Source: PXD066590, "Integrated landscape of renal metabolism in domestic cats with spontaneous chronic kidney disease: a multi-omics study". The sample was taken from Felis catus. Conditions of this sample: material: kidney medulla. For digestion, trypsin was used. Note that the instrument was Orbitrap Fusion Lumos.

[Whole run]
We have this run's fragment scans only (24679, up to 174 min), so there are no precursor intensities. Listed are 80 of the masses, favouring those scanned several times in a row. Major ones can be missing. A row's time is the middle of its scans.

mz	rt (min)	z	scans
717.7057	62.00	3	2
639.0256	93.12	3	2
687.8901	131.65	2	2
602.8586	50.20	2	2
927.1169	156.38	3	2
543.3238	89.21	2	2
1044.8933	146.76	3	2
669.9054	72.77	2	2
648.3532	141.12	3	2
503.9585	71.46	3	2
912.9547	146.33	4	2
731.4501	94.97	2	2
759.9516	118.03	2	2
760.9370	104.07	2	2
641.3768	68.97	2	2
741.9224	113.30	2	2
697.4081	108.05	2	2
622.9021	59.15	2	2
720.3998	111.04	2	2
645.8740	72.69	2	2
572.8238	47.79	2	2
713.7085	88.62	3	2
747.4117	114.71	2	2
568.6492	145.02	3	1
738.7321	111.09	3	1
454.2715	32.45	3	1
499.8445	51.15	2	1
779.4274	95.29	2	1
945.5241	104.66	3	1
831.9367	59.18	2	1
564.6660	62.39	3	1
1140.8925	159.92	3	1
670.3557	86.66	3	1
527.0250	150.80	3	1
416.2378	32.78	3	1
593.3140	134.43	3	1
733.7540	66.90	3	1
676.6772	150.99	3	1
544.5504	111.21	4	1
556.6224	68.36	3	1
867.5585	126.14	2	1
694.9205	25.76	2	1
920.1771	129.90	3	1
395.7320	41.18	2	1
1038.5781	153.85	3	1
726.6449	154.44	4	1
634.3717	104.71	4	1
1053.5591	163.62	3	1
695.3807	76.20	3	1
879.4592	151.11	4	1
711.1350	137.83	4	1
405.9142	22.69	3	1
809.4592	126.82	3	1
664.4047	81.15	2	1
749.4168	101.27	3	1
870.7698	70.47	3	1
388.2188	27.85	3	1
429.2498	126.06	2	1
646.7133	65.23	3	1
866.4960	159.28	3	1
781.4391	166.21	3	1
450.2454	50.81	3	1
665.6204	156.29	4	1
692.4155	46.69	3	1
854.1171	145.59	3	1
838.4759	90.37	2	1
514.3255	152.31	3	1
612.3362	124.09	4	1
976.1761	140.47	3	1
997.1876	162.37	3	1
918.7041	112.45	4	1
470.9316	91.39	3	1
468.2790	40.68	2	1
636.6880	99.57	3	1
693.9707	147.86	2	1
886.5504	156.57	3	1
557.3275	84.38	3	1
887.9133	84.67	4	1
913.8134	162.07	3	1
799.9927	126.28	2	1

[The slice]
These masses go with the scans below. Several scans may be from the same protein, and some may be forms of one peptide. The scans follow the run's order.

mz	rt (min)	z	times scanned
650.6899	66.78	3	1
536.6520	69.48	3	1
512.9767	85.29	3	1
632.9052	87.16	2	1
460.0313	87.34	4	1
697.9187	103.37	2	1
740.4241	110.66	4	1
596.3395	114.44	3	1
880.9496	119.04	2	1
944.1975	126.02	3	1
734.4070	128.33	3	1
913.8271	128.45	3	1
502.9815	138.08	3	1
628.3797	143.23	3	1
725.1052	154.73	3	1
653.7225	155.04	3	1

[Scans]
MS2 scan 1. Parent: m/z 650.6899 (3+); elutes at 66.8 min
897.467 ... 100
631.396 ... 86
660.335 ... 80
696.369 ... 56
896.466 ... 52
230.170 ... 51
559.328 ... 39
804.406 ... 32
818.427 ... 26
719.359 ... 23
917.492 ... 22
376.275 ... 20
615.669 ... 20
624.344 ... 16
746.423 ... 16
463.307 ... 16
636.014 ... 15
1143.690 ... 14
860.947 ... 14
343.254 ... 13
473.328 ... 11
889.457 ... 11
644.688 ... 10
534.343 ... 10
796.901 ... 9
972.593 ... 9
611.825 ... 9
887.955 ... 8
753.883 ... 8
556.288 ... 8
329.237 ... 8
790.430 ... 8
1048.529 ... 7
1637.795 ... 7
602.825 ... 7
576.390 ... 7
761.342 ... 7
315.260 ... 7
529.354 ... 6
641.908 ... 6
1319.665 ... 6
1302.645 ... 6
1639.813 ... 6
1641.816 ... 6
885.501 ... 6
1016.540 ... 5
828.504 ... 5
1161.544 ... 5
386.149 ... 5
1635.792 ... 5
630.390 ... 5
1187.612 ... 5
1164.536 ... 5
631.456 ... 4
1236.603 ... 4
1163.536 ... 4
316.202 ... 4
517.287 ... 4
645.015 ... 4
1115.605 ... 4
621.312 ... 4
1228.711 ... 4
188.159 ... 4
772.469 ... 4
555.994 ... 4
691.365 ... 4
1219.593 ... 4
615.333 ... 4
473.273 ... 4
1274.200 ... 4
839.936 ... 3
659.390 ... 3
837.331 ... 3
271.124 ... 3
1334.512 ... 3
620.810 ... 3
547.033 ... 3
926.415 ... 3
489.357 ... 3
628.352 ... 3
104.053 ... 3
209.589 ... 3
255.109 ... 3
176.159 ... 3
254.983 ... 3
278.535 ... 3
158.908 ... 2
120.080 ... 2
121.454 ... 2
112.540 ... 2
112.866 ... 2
Annotation: y4 = 631.396, b9 2+ = 660.335, y10 2+ = 696.369, tag ion = 230.170, b3 = 559.328, y12 2+ = 804.406, b5 = 818.427, b4 = 719.359, b6 = 917.492, y1 = 376.275, y5 = 746.423, y2 = 463.307, b1 = 343.254, p-H2O 3+ = 644.688, y3 = 534.343, y11 2+ = 753.883, a5 = 790.430, b7 = 1048.529, b8 2+ = 602.825, a1 = 315.260, b9 = 1319.665, b9-NH3 = 1302.645, y6-NH3 = 885.501, y7-NH3 = 1016.540, b8-NH3 = 1187.612, y4 2+ = 316.202, y7 2+ = 517.287, p-NH3 3+ = 645.015, y8-NH3 = 1115.605, a4 = 691.365, imm(M) = 104.053
Possible sequences:
  [TMT6plex]-LTDC[Carbamidomethyl]VVMRDPASK[TMT6plex] (prob. 0.99)
From: Heterogeneous nuclear ribonucleoproteins A2/B1 (HNRNPA2B1, A0ABI7XMU6)

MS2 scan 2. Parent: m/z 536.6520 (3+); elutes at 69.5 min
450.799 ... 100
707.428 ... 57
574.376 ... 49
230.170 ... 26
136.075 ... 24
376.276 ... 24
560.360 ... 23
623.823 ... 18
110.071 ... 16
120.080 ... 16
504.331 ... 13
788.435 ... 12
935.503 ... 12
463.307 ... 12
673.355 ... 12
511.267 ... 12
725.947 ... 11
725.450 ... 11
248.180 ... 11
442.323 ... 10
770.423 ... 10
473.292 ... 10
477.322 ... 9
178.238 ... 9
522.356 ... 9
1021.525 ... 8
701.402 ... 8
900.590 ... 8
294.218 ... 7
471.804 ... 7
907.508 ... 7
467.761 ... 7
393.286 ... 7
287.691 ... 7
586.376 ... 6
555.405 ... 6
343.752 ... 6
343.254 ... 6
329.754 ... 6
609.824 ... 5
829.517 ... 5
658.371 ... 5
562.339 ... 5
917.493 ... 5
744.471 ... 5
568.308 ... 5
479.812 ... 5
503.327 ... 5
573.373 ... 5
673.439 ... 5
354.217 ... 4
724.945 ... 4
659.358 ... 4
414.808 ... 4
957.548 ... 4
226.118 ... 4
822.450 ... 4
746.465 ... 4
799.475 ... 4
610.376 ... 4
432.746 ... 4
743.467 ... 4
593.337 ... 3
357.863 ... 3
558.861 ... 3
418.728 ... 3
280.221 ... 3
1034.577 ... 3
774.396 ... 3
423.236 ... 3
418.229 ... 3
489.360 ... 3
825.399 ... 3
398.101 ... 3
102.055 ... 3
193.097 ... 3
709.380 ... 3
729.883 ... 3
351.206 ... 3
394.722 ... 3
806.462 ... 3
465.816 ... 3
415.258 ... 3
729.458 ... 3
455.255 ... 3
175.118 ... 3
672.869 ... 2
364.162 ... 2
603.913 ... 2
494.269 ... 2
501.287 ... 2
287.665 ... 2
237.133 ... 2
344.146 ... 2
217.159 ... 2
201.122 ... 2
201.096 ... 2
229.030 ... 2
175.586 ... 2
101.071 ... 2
Annotation: y3 = 574.376, tag ion = 230.170, y1 = 376.276, imm(F) = 120.080, b5 = 788.435, b6 = 935.503, b5-H2O = 770.423, b2 = 473.292, y2 = 477.322, b4 = 701.402, a6 = 907.508, y3 2+ = 287.691, b3 = 586.376, b6-H2O = 917.493, y4 = 673.439, b7 = 1034.577, b4 2+ = 351.206, b5 2+ = 394.722, internal-DID = 344.146
Possible sequences:
  K[TMT6plex]DIDSFVPTK[TMT6plex] (prob. 0.95)
From: Acetyltransferase component of pyruvate dehydrogenase complex (DLAT, A0ABI7ZC99)

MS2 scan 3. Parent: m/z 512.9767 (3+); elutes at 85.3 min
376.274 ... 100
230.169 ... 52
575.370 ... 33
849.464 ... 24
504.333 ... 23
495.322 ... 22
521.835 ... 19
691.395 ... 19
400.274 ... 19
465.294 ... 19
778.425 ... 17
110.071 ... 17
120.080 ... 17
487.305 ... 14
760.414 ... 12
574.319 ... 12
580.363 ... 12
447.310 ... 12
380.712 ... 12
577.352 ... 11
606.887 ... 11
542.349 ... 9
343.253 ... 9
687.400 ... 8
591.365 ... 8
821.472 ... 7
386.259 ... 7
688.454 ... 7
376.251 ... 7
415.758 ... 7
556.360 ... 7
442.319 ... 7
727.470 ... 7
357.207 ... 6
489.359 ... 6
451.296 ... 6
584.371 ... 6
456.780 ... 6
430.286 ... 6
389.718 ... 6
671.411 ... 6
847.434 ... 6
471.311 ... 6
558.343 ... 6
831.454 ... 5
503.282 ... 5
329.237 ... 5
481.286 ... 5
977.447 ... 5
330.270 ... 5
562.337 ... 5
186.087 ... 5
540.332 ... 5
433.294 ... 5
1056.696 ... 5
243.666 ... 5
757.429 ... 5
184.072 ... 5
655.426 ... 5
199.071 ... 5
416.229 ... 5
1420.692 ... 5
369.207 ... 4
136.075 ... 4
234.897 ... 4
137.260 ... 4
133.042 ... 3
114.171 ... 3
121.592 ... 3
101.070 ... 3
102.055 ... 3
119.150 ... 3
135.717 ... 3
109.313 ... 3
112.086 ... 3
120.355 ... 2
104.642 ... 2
Annotation: y1 = 376.274, tag ion = 230.169, y3 = 575.370, b6 = 849.464, y2 = 504.333, b4 = 691.395, b5 = 778.425, imm(F) = 120.080, y2-NH3 = 487.305, b5-H2O = 760.414, b3 = 577.352, a6 = 821.472, y4 = 688.454, b2 = 430.286, y3-NH3 = 558.343, b6-H2O = 831.454, b1 = 329.237, imm(Q) = 101.070
Possible sequences:
  [TMT6plex]-VTFNSALAQK[TMT6plex] (prob. 0.99)
From: Integral membrane protein 2 (ITM2B, A0ABI7ZB15)

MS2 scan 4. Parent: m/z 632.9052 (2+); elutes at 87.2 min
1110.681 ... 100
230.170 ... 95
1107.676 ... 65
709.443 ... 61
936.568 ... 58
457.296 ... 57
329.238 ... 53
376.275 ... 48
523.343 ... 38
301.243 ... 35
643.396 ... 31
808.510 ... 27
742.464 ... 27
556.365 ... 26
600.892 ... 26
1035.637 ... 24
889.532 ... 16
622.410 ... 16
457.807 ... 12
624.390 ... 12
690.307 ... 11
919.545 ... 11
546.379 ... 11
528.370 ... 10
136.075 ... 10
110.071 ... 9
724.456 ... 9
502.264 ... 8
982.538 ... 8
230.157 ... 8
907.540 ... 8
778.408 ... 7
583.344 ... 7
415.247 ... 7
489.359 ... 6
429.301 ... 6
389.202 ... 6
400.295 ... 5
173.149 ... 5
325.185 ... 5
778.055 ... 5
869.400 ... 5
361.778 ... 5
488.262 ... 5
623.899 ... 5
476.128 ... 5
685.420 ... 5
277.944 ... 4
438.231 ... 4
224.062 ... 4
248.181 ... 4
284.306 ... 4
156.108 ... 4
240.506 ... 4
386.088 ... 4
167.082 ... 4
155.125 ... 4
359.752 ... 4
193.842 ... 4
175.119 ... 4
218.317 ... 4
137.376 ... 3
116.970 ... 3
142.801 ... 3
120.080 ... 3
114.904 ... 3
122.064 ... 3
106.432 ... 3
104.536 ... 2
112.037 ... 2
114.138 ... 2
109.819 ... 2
Annotation: tag ion = 230.170, y4 = 709.443, y6 = 936.568, b2 = 457.296, b1 = 329.238, y1 = 376.275, y2 = 523.343, a1 = 301.243, b4 = 643.396, y5 = 808.510, b5 = 742.464, b3 = 556.365, b6 = 889.532, y3 = 622.410, p-NH3 2+ = 624.390, y6-NH3 = 919.545, a3 = 528.370, b5-H2O = 724.456, a2 = 429.301, p-H2O 2+ = 623.899, imm(F) = 120.080
Possible sequences:
  [TMT6plex]-VQVSVFK[TMT6plex] (prob. 0.99)
From: argininosuccinate synthase (ASS1, A0ABI7Y4R5)

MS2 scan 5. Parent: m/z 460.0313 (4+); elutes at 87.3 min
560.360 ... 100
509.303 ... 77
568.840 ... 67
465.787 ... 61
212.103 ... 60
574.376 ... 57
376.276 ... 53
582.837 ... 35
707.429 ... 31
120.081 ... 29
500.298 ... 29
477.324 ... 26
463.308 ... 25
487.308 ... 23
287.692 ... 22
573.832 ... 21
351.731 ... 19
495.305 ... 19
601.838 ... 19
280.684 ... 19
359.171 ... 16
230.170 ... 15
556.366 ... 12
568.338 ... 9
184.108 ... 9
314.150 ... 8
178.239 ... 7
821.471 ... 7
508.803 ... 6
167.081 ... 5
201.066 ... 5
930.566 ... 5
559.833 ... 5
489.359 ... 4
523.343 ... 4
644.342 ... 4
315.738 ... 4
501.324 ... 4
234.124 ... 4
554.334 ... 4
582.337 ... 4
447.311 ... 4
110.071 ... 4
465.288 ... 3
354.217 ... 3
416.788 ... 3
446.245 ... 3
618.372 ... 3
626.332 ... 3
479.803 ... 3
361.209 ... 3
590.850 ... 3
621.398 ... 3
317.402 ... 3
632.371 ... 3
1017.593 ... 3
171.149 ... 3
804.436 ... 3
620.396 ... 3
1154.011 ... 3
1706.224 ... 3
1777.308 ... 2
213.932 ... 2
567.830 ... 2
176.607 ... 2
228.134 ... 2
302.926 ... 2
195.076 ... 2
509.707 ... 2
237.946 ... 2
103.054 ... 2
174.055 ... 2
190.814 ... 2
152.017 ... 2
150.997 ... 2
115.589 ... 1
Against scan 2, this peptide measures about 229.16 Da heavier. Recurring here: that scan's y1, y2, y3 and y3 2+. Shifted by that mass, divided by the ion's charge: that scan's b4 to 930.566, b4 2+ to 465.787, b5 to 1017.593, b5 2+ to 509.303.
Annotation: b5 2+ = 509.303, b4 2+ = 465.787, y3 = 574.376, y1 = 376.276, b6 2+ = 582.837, imm(F) = 120.081, b5-H2O 2+ = 500.298, y2 = 477.324, y3 2+ = 287.692, b6-H2O 2+ = 573.832, b2 2+ = 351.731, tag ion = 230.170, y3-H2O = 556.366, y8 2+ = 568.338, b4 = 930.566, b7 2+ = 632.371, b5 = 1017.593
Possible sequences:
  [TMT6plex]-K[TMT6plex]DIDSFVPTK[TMT6plex] (prob. 0.99)
From: Acetyltransferase component of pyruvate dehydrogenase complex (DLAT, A0ABI7ZC99)

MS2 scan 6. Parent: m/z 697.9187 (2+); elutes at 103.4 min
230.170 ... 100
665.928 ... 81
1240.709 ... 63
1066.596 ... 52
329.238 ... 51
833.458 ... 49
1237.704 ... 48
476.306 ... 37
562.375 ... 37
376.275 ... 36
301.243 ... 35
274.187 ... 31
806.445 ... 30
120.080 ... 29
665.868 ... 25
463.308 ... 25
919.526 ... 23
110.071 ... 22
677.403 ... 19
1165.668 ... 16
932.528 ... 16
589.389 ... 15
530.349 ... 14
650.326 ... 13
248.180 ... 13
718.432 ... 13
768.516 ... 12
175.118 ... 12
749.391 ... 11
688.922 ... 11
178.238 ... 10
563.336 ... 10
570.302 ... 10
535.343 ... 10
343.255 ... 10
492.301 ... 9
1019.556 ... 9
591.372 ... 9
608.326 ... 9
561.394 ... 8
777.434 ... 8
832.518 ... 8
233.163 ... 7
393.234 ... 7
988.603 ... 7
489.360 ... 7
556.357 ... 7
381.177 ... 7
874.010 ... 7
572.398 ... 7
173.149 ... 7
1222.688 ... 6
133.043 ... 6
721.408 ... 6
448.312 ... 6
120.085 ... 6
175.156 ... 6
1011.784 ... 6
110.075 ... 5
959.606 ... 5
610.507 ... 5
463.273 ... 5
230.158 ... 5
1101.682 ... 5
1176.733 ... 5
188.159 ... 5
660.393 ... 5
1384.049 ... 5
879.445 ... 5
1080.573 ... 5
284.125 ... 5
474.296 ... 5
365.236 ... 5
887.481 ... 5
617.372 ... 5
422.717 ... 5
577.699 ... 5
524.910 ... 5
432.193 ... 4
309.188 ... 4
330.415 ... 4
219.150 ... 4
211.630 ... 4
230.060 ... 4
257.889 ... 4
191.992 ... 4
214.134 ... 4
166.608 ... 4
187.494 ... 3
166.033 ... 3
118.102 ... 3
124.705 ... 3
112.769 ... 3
Annotation: tag ion = 230.170, y7 = 1066.596, b1 = 329.238, b5 = 833.458, b2 = 476.306, y3 = 562.375, y1 = 376.275, a1 = 301.243, y5 = 806.445, imm(F) = 120.080, y2 = 463.308, y6 = 919.526, y4 = 677.403, b6 = 932.528, b3 = 589.389, b4 = 718.432, b7 = 1019.556, a3 = 561.394, a2 = 448.312
Possible sequences:
  [TMT6plex]-VFIEDVSK[TMT6plex] (prob. 0.99)
From: argininosuccinate synthase (ASS1, A0ABI7Y4R5)

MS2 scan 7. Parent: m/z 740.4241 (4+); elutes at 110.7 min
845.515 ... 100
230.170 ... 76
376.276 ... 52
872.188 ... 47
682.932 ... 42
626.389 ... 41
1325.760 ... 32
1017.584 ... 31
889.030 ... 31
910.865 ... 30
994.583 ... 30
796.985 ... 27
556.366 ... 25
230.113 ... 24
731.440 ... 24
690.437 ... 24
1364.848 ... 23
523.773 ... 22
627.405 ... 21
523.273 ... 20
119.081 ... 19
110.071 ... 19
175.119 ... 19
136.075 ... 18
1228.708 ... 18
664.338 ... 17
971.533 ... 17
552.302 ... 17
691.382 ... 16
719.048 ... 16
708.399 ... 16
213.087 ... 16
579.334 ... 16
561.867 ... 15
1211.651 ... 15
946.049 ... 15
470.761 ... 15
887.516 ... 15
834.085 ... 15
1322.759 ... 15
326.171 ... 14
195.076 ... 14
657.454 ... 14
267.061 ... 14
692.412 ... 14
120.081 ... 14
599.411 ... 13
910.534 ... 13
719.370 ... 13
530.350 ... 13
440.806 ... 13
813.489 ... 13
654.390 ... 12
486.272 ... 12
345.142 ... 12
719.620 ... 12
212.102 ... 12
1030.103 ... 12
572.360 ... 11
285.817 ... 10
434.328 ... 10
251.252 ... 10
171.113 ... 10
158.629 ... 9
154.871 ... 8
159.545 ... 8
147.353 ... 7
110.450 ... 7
Annotation: y10 2+ = 845.515, tag ion = 230.170, y1 = 376.276, y17 3+ = 872.188, y7 2+ = 682.932, y6 2+ = 626.389, y11 2+ = 889.030, y18 3+ isotope = 910.865, y13 2+ = 994.583, y9 2+ = 796.985, internal-PTK[TMT6plex] = 556.366, b2 = 230.113, y7 = 1364.848, internal-PTK[TMT6plex]A = 627.405, b7 = 971.533, b2-NH3 = 213.087, y5 2+ = 561.867, y12 2+ = 946.049, internal-PDI = 326.171, imm(F) = 120.081, y18 3+ = 910.534, internal-TK[TMT6plex]A = 530.350, y3 2+ = 440.806, y17 4+ = 654.390, b7 2+ = 486.272, b3 = 345.142, b2-H2O = 212.102, y14 2+ = 1030.103
Possible sequences:
  TQDPTK[TMT6plex]APNSPDILEIEFK[TMT6plex]K[TMT6plex] (prob. 0.99)
From: argininosuccinate synthase (ASS1, A0ABI7Y4R5)

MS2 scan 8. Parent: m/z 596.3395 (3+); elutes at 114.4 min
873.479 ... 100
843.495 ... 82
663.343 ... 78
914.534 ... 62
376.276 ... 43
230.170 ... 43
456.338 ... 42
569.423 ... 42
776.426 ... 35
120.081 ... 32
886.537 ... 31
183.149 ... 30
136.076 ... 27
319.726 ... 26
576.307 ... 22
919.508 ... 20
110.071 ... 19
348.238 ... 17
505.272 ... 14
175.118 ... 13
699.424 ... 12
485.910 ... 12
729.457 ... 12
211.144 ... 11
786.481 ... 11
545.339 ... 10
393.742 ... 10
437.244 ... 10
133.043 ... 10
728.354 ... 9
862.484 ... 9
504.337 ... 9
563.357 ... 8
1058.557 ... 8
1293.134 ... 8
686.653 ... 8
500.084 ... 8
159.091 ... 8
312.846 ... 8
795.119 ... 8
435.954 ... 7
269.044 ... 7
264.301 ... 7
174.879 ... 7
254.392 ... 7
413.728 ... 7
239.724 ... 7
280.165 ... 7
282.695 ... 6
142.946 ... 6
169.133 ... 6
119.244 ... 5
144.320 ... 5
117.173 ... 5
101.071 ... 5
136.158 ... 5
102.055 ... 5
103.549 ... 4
Annotation: y8 = 873.479, b6 = 843.495, y6 = 663.343, b7 = 914.534, tag ion = 230.170, b2 = 456.338, b3 = 569.423, y7 = 776.426, a7 = 886.537, internal-PL-CO = 183.149, y5 = 576.307, y4 = 505.272, y1 = 175.118, b4 = 729.457, internal-PL = 211.144, b5 = 786.481, y8 2+ = 437.244, imm(C(cam)) = 133.043, y11 = 1058.557, imm(Q) = 101.071
Possible sequences:
  [TMT6plex]-LLLC[Carbamidomethyl]GGAPLSATTQR (prob. 0.99)
From: long-chain-fatty-acid--CoA ligase (ACSL3, A0ABI7ZNN1)

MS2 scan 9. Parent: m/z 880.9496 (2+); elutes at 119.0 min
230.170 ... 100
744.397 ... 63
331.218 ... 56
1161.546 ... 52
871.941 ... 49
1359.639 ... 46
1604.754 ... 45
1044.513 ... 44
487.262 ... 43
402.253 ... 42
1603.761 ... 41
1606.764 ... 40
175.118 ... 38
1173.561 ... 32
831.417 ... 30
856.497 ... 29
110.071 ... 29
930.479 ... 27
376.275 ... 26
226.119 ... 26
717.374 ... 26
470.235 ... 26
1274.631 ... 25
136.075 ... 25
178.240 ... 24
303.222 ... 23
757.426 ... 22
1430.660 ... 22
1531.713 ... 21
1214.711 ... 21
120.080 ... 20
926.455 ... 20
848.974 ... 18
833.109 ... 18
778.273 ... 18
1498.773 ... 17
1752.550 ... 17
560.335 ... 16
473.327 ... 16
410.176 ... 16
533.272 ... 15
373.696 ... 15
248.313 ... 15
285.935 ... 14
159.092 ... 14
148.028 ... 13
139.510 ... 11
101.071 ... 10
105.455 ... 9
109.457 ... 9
Annotation: tag ion = 230.170, y8 = 744.397, b1 = 331.218, b8 = 1161.546, p-H2O 2+ = 871.941, y12 = 1359.639, y10 = 1044.513, y5 = 487.262, b2 = 402.253, y1 = 175.118, y11 = 1173.561, b5 = 831.417, y9 = 930.479, internal-PGA = 226.119, b4 = 717.374, y5-NH3 = 470.235, b9 = 1274.631, a1 = 303.222, a3 = 560.335, imm(W) = 159.092
Possible sequences:
  [TMT6plex]-TAWENWSGLPGASR (prob. 0.99)
From: Aldehyde dehydrogenase domain-containing protein (ALDH16A1, A0ABI7Z6V8)

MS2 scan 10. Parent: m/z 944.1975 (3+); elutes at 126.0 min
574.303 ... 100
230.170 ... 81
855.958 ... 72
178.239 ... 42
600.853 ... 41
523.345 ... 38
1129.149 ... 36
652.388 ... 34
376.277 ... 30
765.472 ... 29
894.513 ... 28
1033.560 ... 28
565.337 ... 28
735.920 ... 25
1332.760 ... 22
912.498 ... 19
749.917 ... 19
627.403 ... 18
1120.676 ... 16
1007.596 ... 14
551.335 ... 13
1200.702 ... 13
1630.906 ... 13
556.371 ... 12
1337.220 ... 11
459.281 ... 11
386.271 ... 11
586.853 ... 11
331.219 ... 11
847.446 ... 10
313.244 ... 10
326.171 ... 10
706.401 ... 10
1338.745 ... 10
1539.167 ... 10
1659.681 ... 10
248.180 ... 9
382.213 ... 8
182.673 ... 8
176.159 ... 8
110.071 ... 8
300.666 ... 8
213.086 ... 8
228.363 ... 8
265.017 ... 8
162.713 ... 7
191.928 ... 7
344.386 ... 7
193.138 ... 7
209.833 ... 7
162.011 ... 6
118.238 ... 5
Annotation: b3 = 574.303, tag ion = 230.170, b12 2+ = 855.958, b7 2+ = 600.853, y2 = 523.345, y16 2+ = 1129.149, y3 = 652.388, y1 = 376.277, y4 = 765.472, y5 = 894.513, b15 2+ = 1033.560, b6 2+ = 565.337, y9 = 1332.760, b13 2+ = 912.498, b10 2+ = 749.917, internal-PTK[TMT6plex]A = 627.403, y7 = 1120.676, y6 = 1007.596, b7 = 1200.702, y12 = 1630.906, b2 = 459.281, b1 = 331.219, b12-NH3 2+ = 847.446, internal-PDI = 326.171, b9 2+ = 706.401, internal-DP = 213.086
Possible sequences:
  [TMT6plex]-TQDPTK[TMT6plex]APNSPDILEIEFK[TMT6plex] (prob. 0.99)
From: argininosuccinate synthase (ASS1, A0ABI7Y4R5)

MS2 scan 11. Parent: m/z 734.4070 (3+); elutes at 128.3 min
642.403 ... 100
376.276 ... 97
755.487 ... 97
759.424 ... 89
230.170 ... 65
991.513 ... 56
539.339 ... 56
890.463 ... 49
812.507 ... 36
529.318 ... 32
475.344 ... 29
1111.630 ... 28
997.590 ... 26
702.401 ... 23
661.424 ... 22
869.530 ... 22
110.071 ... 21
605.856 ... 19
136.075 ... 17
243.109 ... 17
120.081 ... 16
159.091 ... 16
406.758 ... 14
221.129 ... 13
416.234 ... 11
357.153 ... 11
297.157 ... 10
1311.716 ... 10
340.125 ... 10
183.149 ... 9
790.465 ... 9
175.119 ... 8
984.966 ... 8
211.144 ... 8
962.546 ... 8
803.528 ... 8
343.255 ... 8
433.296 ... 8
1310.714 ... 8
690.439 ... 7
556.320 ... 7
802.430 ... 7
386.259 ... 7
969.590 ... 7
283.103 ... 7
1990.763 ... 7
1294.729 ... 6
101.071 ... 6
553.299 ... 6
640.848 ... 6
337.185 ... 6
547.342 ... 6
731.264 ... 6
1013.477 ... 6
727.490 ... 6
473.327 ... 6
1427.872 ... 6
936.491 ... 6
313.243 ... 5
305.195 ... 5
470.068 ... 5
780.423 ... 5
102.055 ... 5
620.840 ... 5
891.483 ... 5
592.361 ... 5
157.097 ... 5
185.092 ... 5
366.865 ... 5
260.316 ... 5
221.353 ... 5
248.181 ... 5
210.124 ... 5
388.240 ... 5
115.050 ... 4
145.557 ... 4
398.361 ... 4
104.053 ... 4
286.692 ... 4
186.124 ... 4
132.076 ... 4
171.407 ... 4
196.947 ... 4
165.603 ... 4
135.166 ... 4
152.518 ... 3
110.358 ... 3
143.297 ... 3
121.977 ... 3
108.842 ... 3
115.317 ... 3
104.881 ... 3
Annotation: b4 = 642.403, y1 = 376.276, b5 = 755.487, y4 = 759.424, tag ion = 230.170, y6 = 991.513, y2 = 539.339, y5 = 890.463, b6 = 812.507, b3 = 529.318, b9 = 1111.630, b8 = 997.590, y3 = 702.401, b7 = 869.530, imm(Y) = 136.075, internal-QN = 243.109, b2 = 416.234, internal-GGQN = 357.153, a8 = 969.590, b11-NH3 = 1294.729, imm(Q) = 101.071, a5 = 727.490, imm(E) = 102.055, a2 = 388.240, internal-GG = 115.050, imm(M) = 104.053
Possible sequences:
  [TMT6plex]-GEILIGGQNVTMGYYK[TMT6plex] (prob. 0.99)
From: long-chain-fatty-acid--CoA ligase (ACSL3, A0ABI7ZNN1)

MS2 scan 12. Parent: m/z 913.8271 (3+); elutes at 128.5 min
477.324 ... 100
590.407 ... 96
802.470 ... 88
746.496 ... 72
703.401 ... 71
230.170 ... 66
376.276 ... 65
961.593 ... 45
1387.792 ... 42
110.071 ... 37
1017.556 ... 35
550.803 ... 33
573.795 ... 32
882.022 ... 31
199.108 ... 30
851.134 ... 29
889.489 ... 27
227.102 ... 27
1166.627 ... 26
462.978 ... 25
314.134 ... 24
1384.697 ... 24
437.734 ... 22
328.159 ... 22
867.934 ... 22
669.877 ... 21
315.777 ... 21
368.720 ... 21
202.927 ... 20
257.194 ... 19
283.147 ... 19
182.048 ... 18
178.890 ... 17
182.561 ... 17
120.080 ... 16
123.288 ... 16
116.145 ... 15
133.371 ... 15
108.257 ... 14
Annotation: y2 = 477.324, y3 = 590.407, b5 = 802.470, y5 = 746.496, b4 = 703.401, tag ion = 230.170, y1 = 376.276, y7 = 961.593, y11 = 1387.792, b7 = 1017.556, internal-PE-CO = 199.108, internal-PE = 227.102, internal-SPE = 314.134
Possible sequences:
  [TMT6plex]-IMTQVSQM[Oxidation]TSPESLSQGVLTK[TMT6plex] (prob. 0.99)
From: UPAR/Ly6 domain-containing protein (LOC102899673, A0ABI7VXQ9)

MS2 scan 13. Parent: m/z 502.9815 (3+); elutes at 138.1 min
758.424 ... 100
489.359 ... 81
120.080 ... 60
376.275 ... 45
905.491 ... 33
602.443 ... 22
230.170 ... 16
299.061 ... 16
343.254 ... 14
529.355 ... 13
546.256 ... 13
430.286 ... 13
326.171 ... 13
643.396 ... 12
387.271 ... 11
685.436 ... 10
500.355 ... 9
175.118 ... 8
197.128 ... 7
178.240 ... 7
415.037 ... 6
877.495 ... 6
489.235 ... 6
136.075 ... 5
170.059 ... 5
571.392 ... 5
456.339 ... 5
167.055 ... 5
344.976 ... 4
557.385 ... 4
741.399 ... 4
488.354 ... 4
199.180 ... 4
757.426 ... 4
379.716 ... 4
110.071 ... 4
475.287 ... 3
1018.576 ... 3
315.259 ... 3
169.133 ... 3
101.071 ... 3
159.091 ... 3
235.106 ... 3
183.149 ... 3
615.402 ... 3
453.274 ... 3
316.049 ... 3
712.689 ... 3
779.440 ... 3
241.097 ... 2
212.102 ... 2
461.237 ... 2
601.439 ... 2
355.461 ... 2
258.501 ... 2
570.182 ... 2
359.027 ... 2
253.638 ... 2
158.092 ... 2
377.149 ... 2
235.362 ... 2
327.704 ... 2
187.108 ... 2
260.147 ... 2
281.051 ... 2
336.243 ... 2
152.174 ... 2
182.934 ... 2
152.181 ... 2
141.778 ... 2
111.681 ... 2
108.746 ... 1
Annotation: b5 = 758.424, y2 = 489.359, imm(F) = 120.080, y1 = 376.275, b6 = 905.491, y3 = 602.443, tag ion = 230.170, b1 = 343.254, b3 = 529.355, b2 = 430.286, b4 = 643.396, a6 = 877.495, b5-NH3 = 741.399, b7 = 1018.576, a1 = 315.259, a4 = 615.402, internal-SV = 187.108
Possible sequences:
  [TMT6plex]-ISVNDFIIK[TMT6plex] (prob. 0.99)
From: Acetyltransferase component of pyruvate dehydrogenase complex (DLAT, A0ABI7ZC99)

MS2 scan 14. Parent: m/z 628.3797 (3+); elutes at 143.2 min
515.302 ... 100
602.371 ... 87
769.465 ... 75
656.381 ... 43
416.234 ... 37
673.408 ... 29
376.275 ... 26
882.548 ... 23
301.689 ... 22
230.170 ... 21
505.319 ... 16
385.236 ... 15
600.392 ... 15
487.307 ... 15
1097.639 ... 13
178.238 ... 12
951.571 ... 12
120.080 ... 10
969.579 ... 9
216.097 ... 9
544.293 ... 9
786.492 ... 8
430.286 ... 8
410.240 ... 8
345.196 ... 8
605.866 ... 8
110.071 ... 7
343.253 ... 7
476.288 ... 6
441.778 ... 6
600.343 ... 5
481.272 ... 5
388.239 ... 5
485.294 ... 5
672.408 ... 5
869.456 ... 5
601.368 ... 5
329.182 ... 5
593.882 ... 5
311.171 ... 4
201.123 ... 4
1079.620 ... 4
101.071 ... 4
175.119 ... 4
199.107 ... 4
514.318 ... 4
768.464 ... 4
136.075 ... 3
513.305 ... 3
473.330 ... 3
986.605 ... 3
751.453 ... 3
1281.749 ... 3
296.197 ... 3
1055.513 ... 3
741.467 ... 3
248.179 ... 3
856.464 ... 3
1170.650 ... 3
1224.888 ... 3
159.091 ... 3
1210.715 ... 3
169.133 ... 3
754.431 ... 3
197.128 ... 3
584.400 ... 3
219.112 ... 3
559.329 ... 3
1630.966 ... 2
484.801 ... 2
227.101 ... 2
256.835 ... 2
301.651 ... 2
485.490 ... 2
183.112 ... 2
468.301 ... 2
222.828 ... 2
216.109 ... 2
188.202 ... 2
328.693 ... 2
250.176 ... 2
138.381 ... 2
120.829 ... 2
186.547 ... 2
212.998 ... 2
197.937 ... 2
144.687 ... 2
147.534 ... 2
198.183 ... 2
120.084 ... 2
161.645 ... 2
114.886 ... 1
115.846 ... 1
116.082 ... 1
Annotation: y3 = 602.371, b5 = 769.465, b4 = 656.381, y4 = 673.408, y1 = 376.275, b6 = 882.548, y3 2+ = 301.689, tag ion = 230.170, y2 = 505.319, y5-NH3 2+ = 385.236, y2-H2O = 487.307, b8 = 1097.639, b7-H2O = 951.571, b7 = 969.579, internal-SQ = 216.097, y5 = 786.492, b2 = 430.286, internal-QLAP = 410.240, y9-NH3 2+ = 605.866, b1 = 343.253, internal-LSQ = 329.182, internal-LSQ-H2O = 311.171, internal-LS = 201.123, b8-H2O = 1079.620, imm(Q) = 101.071, internal-PE-CO = 199.107, b5-H2O = 751.453, a5 = 741.467, b9 = 1210.715, internal-PE = 227.101, internal-LS-H2O = 183.112, y4-NH3 2+ = 328.693
Possible sequences:
  [TMT6plex]-LSPELLSQLAPEK[TMT6plex] (prob. 0.99)
From: Major facilitator superfamily (MFS) profile domain-containing protein (SLC22A13, A0ABI7WP16)

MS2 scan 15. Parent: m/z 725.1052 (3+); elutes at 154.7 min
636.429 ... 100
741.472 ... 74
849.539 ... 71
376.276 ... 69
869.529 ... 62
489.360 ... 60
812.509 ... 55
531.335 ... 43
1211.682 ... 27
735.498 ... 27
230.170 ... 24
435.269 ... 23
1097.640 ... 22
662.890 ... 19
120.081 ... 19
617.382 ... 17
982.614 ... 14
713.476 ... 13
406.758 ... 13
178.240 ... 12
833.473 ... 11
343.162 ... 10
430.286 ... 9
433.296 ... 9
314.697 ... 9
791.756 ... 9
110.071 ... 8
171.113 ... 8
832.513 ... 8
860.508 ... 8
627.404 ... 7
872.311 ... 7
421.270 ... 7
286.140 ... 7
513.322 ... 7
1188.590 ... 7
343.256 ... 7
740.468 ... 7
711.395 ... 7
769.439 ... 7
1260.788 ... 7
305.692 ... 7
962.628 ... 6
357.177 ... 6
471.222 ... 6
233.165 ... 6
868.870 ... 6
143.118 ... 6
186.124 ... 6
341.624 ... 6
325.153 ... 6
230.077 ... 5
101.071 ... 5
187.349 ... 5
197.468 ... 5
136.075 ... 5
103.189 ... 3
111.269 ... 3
Annotation: y3 = 636.429, b5 = 741.472, y5 = 849.539, y1 = 376.276, b7 = 869.529, y2 = 489.360, b6 = 812.509, b3 = 531.335, b10 = 1211.682, y4 = 735.498, tag ion = 230.170, b9 = 1097.640, imm(F) = 120.081, b8 = 982.614, a5 = 713.476, internal-LDN = 343.162, b2 = 430.286, internal-GL = 171.113, y5-NH3 = 832.513, internal-STP = 286.140, b3-H2O = 513.322, b1 = 343.256, y6 = 962.628, internal-AGLD = 357.177, internal-GL-CO = 143.118, internal-DN = 230.077
Possible sequences:
  [TMT6plex]-LSTPIAGLDNINVFLK[TMT6plex] (prob. 0.99)
From: LIM domain 7 (LMO7, A0ABI7W0H4)

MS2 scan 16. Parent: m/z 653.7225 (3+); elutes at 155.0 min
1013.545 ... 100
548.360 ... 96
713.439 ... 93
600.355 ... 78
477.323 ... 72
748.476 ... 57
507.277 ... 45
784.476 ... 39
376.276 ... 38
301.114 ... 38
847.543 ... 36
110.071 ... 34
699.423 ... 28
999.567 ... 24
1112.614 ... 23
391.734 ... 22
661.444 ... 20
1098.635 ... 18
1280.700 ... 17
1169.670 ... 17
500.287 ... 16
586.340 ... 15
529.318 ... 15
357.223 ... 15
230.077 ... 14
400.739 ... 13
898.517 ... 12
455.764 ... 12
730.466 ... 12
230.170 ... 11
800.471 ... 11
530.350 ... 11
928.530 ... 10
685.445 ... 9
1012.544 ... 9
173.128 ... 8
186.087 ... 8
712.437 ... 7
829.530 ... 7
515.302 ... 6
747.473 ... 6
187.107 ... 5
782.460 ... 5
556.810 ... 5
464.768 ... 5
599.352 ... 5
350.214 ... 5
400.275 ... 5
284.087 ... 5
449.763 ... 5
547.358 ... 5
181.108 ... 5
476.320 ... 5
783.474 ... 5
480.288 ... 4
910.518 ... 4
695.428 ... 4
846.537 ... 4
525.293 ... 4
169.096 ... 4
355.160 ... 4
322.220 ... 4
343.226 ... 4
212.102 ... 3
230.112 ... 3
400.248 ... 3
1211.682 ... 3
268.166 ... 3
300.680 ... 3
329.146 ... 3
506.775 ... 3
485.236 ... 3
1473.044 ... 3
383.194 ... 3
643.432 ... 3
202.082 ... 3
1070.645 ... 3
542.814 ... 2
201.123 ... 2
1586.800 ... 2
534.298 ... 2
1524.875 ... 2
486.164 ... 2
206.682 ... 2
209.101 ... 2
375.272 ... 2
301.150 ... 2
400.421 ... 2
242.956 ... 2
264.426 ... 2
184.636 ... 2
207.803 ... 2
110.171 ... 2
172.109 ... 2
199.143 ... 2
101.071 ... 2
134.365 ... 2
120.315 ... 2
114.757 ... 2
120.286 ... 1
Annotation: b8 = 1013.545, y3 = 548.360, b5 = 713.439, b4 = 600.355, y2 = 477.323, y5 = 748.476, b6 = 784.476, y1 = 376.276, internal-AND = 301.114, y6 = 847.543, b9 = 1112.614, y4 = 661.444, b11-H2O = 1280.700, b3 = 529.318, internal-ND = 230.077, b7 = 898.517, y5-H2O = 730.466, tag ion = 230.170, y3-H2O = 530.350, a5 = 685.445, internal-SL-CO = 173.128, internal-AN = 186.087, y6-H2O = 829.530, internal-VS = 187.107, b2 = 400.275, b5-H2O = 695.428, internal-VS-H2O = 169.096, y4-H2O 2+ = 322.220, b10 = 1211.682, internal-NDV = 329.146, y4-H2O = 643.432, internal-ND-CO = 202.082, internal-SL = 201.123, internal-VV = 199.143
Possible sequences:
  [TMT6plex]-GLEAIANDVVSLATK[TMT6plex] (prob. 0.99)
From: Acetyltransferase component of pyruvate dehydrogenase complex (DLAT, A0ABI7ZC99)

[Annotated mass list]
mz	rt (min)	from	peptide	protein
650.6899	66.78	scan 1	[TMT6plex]-LTDC[Carbamidomethyl]VVMRDPASK[TMT6plex]	HNRNPA2B1
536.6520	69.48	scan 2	K[TMT6plex]DIDSFVPTK[TMT6plex]	DLAT
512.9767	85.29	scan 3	[TMT6plex]-VTFNSALAQK[TMT6plex]	ITM2B
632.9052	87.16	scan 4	[TMT6plex]-VQVSVFK[TMT6plex]	ASS1
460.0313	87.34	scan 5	[TMT6plex]-K[TMT6plex]DIDSFVPTK[TMT6plex]	DLAT
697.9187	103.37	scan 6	[TMT6plex]-VFIEDVSK[TMT6plex]	ASS1
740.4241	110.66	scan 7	TQDPTK[TMT6plex]APNSPDILEIEFK[TMT6plex]K[TMT6plex]	ASS1
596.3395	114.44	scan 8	[TMT6plex]-LLLC[Carbamidomethyl]GGAPLSATTQR	ACSL3
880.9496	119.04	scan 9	[TMT6plex]-TAWENWSGLPGASR	ALDH16A1
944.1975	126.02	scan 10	[TMT6plex]-TQDPTK[TMT6plex]APNSPDILEIEFK[TMT6plex]	ASS1
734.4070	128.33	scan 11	[TMT6plex]-GEILIGGQNVTMGYYK[TMT6plex]	ACSL3
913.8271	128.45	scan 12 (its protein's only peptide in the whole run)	[TMT6plex]-IMTQVSQM[Oxidation]TSPESLSQGVLTK[TMT6plex]	UPAR/Ly6 domain-containing protein (A0ABI7VXQ9) (rests on one peptide)
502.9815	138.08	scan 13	[TMT6plex]-ISVNDFIIK[TMT6plex]	DLAT
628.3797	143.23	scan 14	[TMT6plex]-LSPELLSQLAPEK[TMT6plex]	SLC22A13
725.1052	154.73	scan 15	[TMT6plex]-LSTPIAGLDNINVFLK[TMT6plex]	LMO7
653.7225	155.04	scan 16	[TMT6plex]-GLEAIANDVVSLATK[TMT6plex]	DLAT

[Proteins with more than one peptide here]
- Scans 2, 5, 13 and 16: 3 peptides of Acetyltransferase component of pyruvate dehydrogenase complex (DLAT, A0ABI7ZC99). These scans cover residues 387-396, 474-482 and 533-547 of its 647 residues.
- Scans 4, 6, 7 and 10: 4 peptides of argininosuccinate synthase (ASS1, A0ABI7Y4R5). These scans cover residues 110-117, 261-280 and 400-406 of its 463 residues.
- Scans 8 and 11: 2 peptides of long-chain-fatty-acid--CoA ligase (ACSL3, A0ABI7ZNN1). These scans cover residues 471-485 and 550-565 of its 744 residues.